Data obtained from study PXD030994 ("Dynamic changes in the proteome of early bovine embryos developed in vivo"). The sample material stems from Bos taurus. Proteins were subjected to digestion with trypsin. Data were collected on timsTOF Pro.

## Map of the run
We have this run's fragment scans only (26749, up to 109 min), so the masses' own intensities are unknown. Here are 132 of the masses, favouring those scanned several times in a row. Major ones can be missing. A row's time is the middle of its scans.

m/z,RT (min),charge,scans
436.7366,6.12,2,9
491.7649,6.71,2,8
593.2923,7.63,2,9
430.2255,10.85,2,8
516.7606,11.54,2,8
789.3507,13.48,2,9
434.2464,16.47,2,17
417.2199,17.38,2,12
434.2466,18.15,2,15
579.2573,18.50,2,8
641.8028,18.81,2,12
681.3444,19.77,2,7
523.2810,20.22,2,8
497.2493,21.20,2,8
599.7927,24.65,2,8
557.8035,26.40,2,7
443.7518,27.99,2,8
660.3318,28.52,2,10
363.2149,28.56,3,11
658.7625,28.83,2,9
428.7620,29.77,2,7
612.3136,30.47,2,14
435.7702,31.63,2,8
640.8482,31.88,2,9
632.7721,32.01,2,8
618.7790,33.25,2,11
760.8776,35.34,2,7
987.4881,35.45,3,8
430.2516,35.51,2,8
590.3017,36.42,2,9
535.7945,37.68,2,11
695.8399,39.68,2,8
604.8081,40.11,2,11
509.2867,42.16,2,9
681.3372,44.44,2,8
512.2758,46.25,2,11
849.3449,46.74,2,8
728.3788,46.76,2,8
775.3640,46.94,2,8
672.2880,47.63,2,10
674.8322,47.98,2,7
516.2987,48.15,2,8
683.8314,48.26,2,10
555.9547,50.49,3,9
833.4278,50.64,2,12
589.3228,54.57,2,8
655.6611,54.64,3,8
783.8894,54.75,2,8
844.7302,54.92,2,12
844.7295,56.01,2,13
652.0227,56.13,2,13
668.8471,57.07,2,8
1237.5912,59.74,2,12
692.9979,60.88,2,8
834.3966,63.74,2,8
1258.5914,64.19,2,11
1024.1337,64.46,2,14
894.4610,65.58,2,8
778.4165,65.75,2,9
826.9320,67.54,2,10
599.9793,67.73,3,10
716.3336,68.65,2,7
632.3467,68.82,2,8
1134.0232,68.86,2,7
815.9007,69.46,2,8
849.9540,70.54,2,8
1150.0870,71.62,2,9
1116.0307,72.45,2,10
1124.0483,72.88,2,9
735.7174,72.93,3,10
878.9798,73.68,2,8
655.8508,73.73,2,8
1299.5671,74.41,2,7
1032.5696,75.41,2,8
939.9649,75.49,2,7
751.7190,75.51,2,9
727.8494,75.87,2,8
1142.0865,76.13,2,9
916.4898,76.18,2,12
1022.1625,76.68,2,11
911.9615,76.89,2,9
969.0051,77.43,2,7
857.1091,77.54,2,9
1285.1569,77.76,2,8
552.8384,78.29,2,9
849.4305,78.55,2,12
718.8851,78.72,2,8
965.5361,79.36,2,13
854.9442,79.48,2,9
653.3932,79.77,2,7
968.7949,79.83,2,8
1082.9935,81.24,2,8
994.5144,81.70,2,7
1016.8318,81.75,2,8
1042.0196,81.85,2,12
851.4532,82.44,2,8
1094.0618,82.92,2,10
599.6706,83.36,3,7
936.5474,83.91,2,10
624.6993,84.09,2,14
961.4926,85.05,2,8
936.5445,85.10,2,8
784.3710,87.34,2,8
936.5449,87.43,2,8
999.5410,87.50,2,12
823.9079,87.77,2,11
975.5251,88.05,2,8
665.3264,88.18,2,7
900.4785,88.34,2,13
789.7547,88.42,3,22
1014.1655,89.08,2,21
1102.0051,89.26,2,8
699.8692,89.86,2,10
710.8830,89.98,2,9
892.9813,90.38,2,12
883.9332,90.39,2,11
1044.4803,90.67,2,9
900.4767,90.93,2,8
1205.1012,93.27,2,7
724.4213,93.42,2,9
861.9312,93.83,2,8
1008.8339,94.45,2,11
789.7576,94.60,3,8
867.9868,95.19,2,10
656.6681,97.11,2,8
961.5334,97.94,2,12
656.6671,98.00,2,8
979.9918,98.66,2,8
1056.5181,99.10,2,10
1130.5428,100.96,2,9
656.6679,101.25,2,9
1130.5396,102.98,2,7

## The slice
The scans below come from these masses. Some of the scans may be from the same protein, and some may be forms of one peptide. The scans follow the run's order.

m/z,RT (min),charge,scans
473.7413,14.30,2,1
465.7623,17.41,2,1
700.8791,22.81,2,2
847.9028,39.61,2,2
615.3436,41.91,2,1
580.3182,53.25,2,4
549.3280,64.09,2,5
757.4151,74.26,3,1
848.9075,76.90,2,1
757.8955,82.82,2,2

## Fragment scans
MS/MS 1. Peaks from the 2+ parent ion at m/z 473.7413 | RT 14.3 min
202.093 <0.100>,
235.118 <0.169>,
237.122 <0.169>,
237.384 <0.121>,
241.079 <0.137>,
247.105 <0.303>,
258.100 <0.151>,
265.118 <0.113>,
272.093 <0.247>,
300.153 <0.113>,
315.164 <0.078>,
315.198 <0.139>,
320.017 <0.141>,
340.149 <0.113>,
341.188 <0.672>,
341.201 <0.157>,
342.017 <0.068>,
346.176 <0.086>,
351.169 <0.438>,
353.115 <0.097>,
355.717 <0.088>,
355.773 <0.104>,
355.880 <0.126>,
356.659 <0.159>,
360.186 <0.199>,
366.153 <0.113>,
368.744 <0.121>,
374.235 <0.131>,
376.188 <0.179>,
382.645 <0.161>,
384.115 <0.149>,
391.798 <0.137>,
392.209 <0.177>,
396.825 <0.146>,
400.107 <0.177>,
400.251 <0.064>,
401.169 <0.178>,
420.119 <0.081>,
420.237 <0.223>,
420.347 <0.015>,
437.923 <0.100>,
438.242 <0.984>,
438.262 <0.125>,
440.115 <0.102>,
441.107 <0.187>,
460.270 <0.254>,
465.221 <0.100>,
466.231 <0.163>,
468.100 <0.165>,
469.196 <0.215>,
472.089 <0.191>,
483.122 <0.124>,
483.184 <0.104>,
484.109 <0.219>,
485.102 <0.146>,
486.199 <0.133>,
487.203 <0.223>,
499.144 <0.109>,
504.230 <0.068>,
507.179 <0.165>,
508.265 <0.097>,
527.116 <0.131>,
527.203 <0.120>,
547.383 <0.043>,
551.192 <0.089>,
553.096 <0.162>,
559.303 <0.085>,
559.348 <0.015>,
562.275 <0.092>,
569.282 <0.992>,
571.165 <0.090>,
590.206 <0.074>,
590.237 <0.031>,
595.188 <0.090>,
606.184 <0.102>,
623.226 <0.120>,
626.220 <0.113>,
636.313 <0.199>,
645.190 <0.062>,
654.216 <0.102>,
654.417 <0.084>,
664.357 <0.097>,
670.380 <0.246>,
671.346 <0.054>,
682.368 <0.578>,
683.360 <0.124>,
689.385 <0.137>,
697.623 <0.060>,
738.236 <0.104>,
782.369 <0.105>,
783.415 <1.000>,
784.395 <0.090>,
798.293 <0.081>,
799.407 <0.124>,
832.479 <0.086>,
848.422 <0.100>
Proposed peptide: YTLMPHGK
Reliability: almost certain, 99%
Peaks accounted for:
a2: 237.122
b2-H2O: 247.105
b2: 265.118
y3: 341.188
internal TLM: 346.176
b3-H2O: 360.186
y7^2: 392.209
y4: 438.242
precursor-NH3^2: 465.221
y5: 569.282
y6: 682.368
b7-H2O: 782.369
y7: 783.415

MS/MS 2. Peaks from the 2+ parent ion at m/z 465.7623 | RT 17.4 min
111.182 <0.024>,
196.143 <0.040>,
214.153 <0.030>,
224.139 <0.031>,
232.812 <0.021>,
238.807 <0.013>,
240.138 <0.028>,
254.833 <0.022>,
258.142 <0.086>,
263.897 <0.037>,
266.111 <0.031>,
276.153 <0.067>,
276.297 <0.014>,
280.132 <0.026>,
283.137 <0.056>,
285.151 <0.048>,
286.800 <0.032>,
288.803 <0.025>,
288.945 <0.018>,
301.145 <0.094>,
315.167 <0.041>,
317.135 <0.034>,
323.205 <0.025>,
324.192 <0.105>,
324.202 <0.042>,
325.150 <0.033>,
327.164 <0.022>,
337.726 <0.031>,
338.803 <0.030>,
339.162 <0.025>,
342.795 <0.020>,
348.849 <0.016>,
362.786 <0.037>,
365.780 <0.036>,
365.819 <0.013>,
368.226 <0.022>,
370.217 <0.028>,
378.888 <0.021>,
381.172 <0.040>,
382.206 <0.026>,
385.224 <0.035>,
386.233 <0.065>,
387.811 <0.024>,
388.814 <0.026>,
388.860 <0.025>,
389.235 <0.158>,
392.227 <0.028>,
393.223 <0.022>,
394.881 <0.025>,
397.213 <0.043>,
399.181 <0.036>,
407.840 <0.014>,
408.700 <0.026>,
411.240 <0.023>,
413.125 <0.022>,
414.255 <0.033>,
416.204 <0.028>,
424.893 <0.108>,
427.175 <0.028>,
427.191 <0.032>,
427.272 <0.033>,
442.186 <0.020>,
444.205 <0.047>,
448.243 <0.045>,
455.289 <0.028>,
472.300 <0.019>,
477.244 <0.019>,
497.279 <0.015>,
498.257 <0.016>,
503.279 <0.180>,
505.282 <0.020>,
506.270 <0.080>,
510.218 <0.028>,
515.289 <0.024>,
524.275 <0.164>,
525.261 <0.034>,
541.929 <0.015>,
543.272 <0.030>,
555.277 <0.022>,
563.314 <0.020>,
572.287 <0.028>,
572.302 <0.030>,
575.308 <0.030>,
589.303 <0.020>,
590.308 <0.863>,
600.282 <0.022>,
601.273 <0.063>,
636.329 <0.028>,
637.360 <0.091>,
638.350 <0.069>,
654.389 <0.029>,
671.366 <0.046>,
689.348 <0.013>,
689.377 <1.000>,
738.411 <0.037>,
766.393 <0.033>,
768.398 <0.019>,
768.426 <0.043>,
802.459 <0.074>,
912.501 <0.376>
Proposed peptide: QIVSNLEK
Reliability: more likely than not, 65%
Other candidates: QLVSNLEK (less likely, 30%)
Fragments explained for the leading candidate:
a2: 214.153
b2-H2O: 224.139
y2-H2O: 258.142
y2: 276.153
b3-H2O: 323.205
b3-NH3: 324.192
y3: 389.235
y7-NH3^2: 393.223
internal SNLE: 444.205
y4: 503.279
b5-H2O: 524.275
b5-NH3: 525.261
y5-H2O: 572.302
y5: 590.308
b6-H2O: 637.360
b6-NH3: 638.350
y6-H2O: 671.366
y6: 689.377
y7: 802.459

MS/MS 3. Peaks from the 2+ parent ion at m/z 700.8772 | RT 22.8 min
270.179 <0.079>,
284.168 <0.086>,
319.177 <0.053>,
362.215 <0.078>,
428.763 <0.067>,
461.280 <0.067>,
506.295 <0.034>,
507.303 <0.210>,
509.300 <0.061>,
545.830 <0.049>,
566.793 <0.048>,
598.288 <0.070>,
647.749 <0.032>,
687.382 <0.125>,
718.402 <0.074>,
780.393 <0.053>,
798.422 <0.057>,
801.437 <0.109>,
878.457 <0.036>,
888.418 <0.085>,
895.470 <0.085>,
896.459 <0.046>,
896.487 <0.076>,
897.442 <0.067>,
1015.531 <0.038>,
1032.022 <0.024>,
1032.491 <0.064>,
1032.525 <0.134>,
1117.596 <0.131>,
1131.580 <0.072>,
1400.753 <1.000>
Proposed peptide: LGVVHPSLADGAHK
Reliability: highly likely, 90%
Peaks accounted for:
b3: 270.179
y2: 284.168
b9-H2O^2: 428.763
y6: 598.288
y8-H2O: 780.393
y8: 798.422
y9: 895.470
y10: 1032.525
b12: 1117.596
y11: 1131.580
precursor: 1400.753

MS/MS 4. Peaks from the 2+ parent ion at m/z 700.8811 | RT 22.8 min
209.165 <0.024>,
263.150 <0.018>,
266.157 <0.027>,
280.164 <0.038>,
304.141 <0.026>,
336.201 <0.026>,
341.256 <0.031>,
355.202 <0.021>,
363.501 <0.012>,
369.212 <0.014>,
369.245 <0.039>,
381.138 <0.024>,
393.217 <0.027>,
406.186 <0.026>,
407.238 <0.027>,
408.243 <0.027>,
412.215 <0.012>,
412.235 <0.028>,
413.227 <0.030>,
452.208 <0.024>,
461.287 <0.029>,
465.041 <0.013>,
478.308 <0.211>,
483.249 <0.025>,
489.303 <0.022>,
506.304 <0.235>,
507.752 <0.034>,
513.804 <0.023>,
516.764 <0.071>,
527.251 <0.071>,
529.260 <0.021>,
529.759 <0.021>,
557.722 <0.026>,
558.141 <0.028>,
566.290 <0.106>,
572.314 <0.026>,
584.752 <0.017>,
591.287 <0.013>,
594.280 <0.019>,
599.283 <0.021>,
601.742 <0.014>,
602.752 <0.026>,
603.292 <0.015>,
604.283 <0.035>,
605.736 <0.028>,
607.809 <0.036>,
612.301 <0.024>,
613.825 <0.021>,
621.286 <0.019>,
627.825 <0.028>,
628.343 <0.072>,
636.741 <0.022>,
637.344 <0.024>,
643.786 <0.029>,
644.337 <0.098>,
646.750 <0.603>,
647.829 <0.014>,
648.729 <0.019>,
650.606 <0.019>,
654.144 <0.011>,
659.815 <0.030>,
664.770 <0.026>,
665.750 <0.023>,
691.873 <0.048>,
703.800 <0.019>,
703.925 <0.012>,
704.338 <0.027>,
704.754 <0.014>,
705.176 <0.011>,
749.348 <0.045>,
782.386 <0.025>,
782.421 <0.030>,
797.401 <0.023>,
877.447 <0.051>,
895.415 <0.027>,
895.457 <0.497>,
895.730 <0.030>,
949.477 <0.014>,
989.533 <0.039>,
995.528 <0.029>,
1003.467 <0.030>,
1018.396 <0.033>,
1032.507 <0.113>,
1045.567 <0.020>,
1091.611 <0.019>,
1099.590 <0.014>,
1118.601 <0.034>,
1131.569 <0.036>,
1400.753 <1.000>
Same precursor as scan 3 and at about the same time. Shared peaks include that scan's y9, y10 and y11.
Proposed peptide: LGVVHPSLADGAHK
Reliability: almost certain, 99%
Peaks accounted for:
y2-H2O: 266.157
internal VVH: 336.201
y3: 355.202
internal PSLA: 369.212
b4: 369.245
internal GVVH: 393.217
y4: 412.235
a5: 478.308
b5: 506.304
y10-H2O^2: 507.752
y10^2: 516.764
y5: 527.251
y11^2: 566.290
b13^2: 627.825
y13^2: 644.337
precursor-H2O^2: 691.873
y9-H2O: 877.447
y9: 895.457
b10: 989.533
y10: 1032.507
b12-H2O: 1099.590
y11: 1131.569
precursor: 1400.753

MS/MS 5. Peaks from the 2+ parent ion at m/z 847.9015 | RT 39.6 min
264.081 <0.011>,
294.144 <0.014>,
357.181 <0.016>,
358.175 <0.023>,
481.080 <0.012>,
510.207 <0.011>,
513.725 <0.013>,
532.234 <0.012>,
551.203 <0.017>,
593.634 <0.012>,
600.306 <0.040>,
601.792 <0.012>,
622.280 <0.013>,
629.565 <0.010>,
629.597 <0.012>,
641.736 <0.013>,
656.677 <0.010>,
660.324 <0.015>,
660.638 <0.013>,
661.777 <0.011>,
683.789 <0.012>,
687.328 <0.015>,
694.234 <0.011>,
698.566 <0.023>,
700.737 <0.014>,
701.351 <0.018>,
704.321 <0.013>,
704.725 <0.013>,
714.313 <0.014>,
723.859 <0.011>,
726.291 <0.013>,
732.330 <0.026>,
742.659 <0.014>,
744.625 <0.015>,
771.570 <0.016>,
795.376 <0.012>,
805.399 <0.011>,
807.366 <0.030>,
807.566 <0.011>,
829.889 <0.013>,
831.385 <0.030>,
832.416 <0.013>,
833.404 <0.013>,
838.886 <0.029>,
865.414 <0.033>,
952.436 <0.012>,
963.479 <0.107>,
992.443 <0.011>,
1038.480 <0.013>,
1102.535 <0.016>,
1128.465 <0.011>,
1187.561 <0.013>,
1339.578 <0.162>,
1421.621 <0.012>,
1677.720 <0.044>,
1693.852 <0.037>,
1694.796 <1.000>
Proposed peptide: GSYSLSHVYTPNDVR
Reliability: highly likely, 90%
Peaks accounted for:
y5: 600.306
y6: 701.351
b7-H2O: 714.313
b7: 732.330
b8: 831.385
precursor-H2O^2: 838.886
y8: 963.479
y10: 1187.561
b13: 1421.621
precursor: 1694.796

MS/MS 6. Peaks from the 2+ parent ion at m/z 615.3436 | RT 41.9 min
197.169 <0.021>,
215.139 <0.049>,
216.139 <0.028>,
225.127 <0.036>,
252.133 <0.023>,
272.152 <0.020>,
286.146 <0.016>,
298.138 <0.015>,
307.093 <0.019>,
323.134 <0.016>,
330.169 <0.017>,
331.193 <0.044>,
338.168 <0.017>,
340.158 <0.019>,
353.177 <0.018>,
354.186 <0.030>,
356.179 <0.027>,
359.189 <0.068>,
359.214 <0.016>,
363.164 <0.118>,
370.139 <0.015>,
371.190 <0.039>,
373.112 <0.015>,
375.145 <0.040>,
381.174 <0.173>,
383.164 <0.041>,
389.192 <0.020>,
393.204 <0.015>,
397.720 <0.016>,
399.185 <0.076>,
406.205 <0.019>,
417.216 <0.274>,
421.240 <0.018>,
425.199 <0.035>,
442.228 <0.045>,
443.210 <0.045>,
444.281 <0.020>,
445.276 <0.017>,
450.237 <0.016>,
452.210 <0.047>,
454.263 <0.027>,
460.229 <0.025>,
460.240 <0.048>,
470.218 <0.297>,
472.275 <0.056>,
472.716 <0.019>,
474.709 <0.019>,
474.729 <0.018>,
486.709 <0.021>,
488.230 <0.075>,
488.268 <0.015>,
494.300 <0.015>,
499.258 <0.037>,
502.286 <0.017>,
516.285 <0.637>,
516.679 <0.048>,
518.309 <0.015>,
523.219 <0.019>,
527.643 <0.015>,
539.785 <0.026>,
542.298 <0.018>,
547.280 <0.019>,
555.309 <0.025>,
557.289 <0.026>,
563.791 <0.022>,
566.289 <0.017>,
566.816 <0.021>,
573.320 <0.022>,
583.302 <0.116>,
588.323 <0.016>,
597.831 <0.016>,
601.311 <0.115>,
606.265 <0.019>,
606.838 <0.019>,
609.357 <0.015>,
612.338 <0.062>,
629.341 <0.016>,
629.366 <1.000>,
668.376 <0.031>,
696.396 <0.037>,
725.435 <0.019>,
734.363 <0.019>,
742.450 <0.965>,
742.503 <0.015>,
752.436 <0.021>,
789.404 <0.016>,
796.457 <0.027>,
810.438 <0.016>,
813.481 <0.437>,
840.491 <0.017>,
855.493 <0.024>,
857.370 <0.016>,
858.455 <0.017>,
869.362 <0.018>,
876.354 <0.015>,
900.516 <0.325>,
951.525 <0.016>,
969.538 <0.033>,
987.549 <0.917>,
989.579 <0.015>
Proposed peptide: ELSSALIVNQR
Reliability: almost certain, 99%
Peaks accounted for:
a2: 215.139
y2-NH3: 286.146
internal LSSA: 359.189
b4-H2O: 399.185
y3: 417.216
b5-H2O: 470.218
b5: 488.230
y4-NH3: 499.258
y4: 516.285
a6: 573.320
b6-H2O: 583.302
b6: 601.311
y5-NH3: 612.338
y5: 629.366
y6: 742.450
y7-NH3: 796.457
y7: 813.481
y8: 900.516
y9-H2O: 969.538
y9: 987.549

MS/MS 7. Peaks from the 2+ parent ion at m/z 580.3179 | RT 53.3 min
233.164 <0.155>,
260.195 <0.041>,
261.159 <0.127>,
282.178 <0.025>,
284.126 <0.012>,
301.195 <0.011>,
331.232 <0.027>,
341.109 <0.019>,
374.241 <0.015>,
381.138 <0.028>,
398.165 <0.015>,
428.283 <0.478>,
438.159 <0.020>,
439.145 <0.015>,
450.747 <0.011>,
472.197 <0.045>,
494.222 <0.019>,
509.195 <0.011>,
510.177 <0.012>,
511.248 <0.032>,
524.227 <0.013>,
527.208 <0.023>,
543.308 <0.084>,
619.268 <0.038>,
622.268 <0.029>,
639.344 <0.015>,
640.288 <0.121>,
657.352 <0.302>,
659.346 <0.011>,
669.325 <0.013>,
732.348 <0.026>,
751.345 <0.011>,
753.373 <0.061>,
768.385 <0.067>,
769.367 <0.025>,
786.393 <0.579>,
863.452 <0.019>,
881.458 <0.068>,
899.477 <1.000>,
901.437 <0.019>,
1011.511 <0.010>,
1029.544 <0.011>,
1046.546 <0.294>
Proposed peptide: IFLENDPALK
Reliability: almost certain, 99%
Peaks accounted for:
a2: 233.164
y2: 260.195
b2: 261.159
internal PAL: 282.178
y3: 331.232
b3: 374.241
internal NDPA: 398.165
y4: 428.283
internal LEND: 472.197
y5: 543.308
y6-H2O: 639.344
y6: 657.352
b6: 732.348
y7-H2O: 768.385
y7-NH3: 769.367
y7: 786.393
y8-H2O: 881.458
y8: 899.477
y9: 1046.546

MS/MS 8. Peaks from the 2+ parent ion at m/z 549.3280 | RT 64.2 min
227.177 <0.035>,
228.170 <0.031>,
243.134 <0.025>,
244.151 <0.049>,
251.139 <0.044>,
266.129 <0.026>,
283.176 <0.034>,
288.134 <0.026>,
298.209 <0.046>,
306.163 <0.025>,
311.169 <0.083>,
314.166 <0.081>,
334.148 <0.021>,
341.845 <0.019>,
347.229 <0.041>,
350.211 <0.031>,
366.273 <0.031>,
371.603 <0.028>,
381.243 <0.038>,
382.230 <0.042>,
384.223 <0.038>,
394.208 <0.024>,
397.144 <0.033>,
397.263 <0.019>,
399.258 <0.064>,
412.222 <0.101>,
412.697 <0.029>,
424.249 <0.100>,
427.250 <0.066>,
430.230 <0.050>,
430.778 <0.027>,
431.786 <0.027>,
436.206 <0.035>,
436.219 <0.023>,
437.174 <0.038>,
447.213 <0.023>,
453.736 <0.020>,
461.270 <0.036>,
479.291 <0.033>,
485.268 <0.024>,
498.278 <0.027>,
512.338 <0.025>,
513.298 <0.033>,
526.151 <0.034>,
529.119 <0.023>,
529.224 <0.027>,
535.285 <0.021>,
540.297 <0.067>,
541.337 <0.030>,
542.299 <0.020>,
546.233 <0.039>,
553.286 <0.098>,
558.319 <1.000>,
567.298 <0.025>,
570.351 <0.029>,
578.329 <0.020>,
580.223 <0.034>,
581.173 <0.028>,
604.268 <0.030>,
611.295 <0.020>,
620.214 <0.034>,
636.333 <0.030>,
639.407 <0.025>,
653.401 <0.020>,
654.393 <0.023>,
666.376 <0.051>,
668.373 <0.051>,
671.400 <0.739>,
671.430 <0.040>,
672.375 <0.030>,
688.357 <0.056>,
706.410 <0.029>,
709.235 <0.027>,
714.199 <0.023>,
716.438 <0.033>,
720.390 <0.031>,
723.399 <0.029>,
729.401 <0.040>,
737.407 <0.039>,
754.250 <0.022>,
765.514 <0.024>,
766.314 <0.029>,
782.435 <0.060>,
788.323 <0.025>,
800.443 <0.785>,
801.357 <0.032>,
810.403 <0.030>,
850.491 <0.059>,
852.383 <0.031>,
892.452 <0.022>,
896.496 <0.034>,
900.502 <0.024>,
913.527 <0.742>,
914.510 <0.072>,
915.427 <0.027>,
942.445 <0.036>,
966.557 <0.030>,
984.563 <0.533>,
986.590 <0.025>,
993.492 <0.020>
Proposed peptide: LALELPNVTK
Reliability: almost certain, 99%
Peaks accounted for:
internal LE: 243.134
b3: 298.209
internal PNV: 311.169
internal ALE: 314.166
y3: 347.229
a4: 399.258
internal LPNV: 424.249
b4: 427.250
y4: 461.270
y5: 558.319
y6-H2O: 653.401
y6: 671.400
y7-H2O: 782.435
y7: 800.443
b8: 850.491
y8-NH3: 896.496
y8: 913.527
y9-H2O: 966.557
y9: 984.563

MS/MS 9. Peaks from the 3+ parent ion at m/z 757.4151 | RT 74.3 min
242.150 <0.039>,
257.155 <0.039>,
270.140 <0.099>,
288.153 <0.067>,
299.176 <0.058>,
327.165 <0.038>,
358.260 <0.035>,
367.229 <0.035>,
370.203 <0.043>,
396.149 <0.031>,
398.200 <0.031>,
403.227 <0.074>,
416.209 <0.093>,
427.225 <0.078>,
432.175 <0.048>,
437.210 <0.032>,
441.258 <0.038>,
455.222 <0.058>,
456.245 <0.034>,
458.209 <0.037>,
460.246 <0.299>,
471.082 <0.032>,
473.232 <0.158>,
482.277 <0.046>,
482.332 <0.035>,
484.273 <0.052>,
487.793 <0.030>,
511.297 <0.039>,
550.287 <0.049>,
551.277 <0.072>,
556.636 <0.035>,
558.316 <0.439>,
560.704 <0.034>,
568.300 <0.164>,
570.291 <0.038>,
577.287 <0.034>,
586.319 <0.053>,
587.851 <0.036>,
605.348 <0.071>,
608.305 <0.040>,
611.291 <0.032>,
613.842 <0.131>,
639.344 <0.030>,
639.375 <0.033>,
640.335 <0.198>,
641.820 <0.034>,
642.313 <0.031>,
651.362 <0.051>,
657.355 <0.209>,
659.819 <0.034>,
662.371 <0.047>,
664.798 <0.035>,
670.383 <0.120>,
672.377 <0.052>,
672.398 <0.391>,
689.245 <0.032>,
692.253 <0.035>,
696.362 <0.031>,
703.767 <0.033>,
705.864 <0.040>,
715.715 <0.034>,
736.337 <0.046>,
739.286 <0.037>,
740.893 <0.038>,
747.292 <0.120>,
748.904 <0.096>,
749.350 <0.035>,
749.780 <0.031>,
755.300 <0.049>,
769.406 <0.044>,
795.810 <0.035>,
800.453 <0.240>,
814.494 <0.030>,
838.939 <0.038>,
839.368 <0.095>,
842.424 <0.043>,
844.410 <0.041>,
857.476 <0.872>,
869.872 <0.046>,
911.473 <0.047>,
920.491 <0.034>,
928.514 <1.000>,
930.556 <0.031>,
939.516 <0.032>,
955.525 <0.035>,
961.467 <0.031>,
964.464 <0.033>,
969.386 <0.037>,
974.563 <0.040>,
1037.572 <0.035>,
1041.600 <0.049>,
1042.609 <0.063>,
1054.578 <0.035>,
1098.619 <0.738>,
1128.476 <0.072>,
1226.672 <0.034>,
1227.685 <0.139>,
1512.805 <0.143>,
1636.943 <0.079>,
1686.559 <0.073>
Proposed peptide: EVEELRSSLQGLAGQIVGEVR with an M+1 precursor
Reliability: highly likely, 90%
Peaks accounted for:
internal LQ: 242.150
y2-NH3: 257.155
internal SSL: 288.153
internal QGLA: 370.203
y3: 403.227
internal SSLQ: 416.209
y9-NH3^2: 456.245
y4: 460.246
b10-H2O^2: 577.287
y12^2: 613.842
y13^2: 670.383
y6: 672.398
y15-NH3^2: 748.904
y7: 800.453
y8: 857.476
y9: 928.514
y10: 1041.600
y10 isotope: 1042.609
y11: 1098.619
y12: 1226.672
y12 isotope: 1227.685

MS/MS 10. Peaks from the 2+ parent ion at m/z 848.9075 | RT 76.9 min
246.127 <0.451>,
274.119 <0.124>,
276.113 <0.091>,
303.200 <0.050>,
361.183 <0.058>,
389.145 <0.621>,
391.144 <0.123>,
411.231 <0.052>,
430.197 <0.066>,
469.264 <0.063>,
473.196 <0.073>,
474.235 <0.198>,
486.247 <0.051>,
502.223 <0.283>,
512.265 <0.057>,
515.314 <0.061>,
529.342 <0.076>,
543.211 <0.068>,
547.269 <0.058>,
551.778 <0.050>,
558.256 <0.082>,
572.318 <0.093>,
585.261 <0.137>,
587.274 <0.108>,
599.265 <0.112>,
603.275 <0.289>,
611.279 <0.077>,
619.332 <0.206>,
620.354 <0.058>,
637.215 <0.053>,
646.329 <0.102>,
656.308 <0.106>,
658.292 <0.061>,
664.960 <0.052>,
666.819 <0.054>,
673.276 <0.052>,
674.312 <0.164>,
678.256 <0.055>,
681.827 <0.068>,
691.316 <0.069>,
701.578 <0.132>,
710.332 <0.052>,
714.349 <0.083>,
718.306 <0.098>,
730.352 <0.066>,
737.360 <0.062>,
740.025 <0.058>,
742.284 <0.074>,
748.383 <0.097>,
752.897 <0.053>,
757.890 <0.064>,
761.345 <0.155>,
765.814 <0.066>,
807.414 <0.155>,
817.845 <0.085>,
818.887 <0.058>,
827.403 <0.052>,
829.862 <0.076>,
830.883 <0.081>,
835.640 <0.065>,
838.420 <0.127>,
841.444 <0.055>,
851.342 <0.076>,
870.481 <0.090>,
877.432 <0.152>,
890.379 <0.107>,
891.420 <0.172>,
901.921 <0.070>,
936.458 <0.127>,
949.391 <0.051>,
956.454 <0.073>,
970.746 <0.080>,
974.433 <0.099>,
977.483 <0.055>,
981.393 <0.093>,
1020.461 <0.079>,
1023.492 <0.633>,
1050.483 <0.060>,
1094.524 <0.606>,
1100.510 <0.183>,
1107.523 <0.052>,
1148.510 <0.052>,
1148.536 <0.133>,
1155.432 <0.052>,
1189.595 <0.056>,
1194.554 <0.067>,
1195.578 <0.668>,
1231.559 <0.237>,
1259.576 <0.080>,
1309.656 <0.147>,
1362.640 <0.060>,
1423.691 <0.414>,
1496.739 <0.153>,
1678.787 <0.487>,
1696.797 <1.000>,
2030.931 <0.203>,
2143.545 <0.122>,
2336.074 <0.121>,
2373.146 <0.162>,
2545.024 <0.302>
Proposed peptide: C[+57.0215]LDLTASEFLDEGVK
Reliability: almost certain, 99%
Peaks accounted for:
a2: 246.127
b2: 274.119
y3: 303.200
b3: 389.145
a4: 474.235
b4: 502.223
y5: 547.269
b5-H2O: 585.261
b5: 603.275
b6-H2O: 656.308
b6: 674.312
b7: 761.345
y7: 807.414
b8: 890.379
y8: 936.458
y9: 1023.492
y10: 1094.524
y11: 1195.578
y13: 1423.691
precursor: 1696.797

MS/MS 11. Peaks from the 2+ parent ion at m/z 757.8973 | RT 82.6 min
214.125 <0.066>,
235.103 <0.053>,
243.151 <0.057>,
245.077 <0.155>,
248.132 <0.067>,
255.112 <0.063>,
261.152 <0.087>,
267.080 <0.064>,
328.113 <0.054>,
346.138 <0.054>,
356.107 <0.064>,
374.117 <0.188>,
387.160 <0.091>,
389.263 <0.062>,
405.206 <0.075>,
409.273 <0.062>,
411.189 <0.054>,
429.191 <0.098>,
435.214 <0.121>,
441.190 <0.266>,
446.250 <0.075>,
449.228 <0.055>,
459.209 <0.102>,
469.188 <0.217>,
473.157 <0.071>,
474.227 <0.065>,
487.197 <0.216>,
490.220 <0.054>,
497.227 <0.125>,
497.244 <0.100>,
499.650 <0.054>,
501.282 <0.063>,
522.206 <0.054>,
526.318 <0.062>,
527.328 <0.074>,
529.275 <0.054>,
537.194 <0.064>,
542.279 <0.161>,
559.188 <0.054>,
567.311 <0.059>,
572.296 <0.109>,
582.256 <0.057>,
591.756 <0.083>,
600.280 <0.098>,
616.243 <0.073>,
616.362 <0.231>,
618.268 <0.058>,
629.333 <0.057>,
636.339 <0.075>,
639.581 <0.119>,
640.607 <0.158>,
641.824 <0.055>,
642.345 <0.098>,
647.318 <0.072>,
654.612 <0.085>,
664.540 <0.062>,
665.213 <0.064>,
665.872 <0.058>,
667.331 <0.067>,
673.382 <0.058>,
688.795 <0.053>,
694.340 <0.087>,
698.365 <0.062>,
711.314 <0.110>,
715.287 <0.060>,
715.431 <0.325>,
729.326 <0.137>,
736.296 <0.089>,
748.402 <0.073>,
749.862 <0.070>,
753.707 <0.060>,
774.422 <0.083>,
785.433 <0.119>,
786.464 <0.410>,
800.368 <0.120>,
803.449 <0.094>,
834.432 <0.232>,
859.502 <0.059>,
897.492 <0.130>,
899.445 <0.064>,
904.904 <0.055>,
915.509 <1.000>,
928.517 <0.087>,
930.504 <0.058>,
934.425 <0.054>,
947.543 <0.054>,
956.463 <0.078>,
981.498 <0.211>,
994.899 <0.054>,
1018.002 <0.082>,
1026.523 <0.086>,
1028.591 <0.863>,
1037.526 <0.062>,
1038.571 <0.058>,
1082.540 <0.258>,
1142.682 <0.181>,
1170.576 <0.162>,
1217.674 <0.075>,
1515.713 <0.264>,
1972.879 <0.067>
Proposed peptide: EDEILEAVEIINK
Reliability: almost certain, 99%
Peaks accounted for:
b2: 245.077
y2: 261.152
b3-H2O: 356.107
b3: 374.117
b4-H2O: 469.188
b4: 487.197
b5: 600.280
y5: 616.362
b6-H2O: 711.314
y6: 715.431
b6: 729.326
y7: 786.464
b7: 800.368
y8-H2O: 897.492
y8: 915.509
y9: 1028.591

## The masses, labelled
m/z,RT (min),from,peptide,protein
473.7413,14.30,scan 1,YTLMPHGK,NACHT domain-containing protein (G3N2C1)
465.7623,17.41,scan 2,QIVSNLEK (I or L uncertain),MYH10
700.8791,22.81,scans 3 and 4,LGVVHPSLADGAHK,ACAD9
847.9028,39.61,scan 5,GSYSLSHVYTPNDVR,HEXB
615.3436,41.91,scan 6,ELSSALIVNQR,NACHT domain-containing protein (G3N2C1)
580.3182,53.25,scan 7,IFLENDPALK,NACHT domain-containing protein (G3N2C1)
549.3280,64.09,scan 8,LALELPNVTK,RMDN3
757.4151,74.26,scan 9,EVEELRSSLQGLAGQIVGEVR with an M+1 precursor,RMDN3
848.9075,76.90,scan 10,C[+57.0215]LDLTASEFLDEGVK,NACHT domain-containing protein (G3N2C1)
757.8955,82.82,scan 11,EDEILEAVEIINK,OAT

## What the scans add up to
- Scans 1, 6, 7 and 10: 4 peptides of NACHT domain-containing protein (LOC100301263, G3N2C1). These scans cover residues 462-469, 537-546, 693-707 and 737-747 of its 937 residues.
- Scans 8 and 9: 2 peptides of Regulator of microtubule dynamics protein 3 (RMDN3, Q1JQC5). These scans cover residues 106-126 and 444-453 of its 471 residues.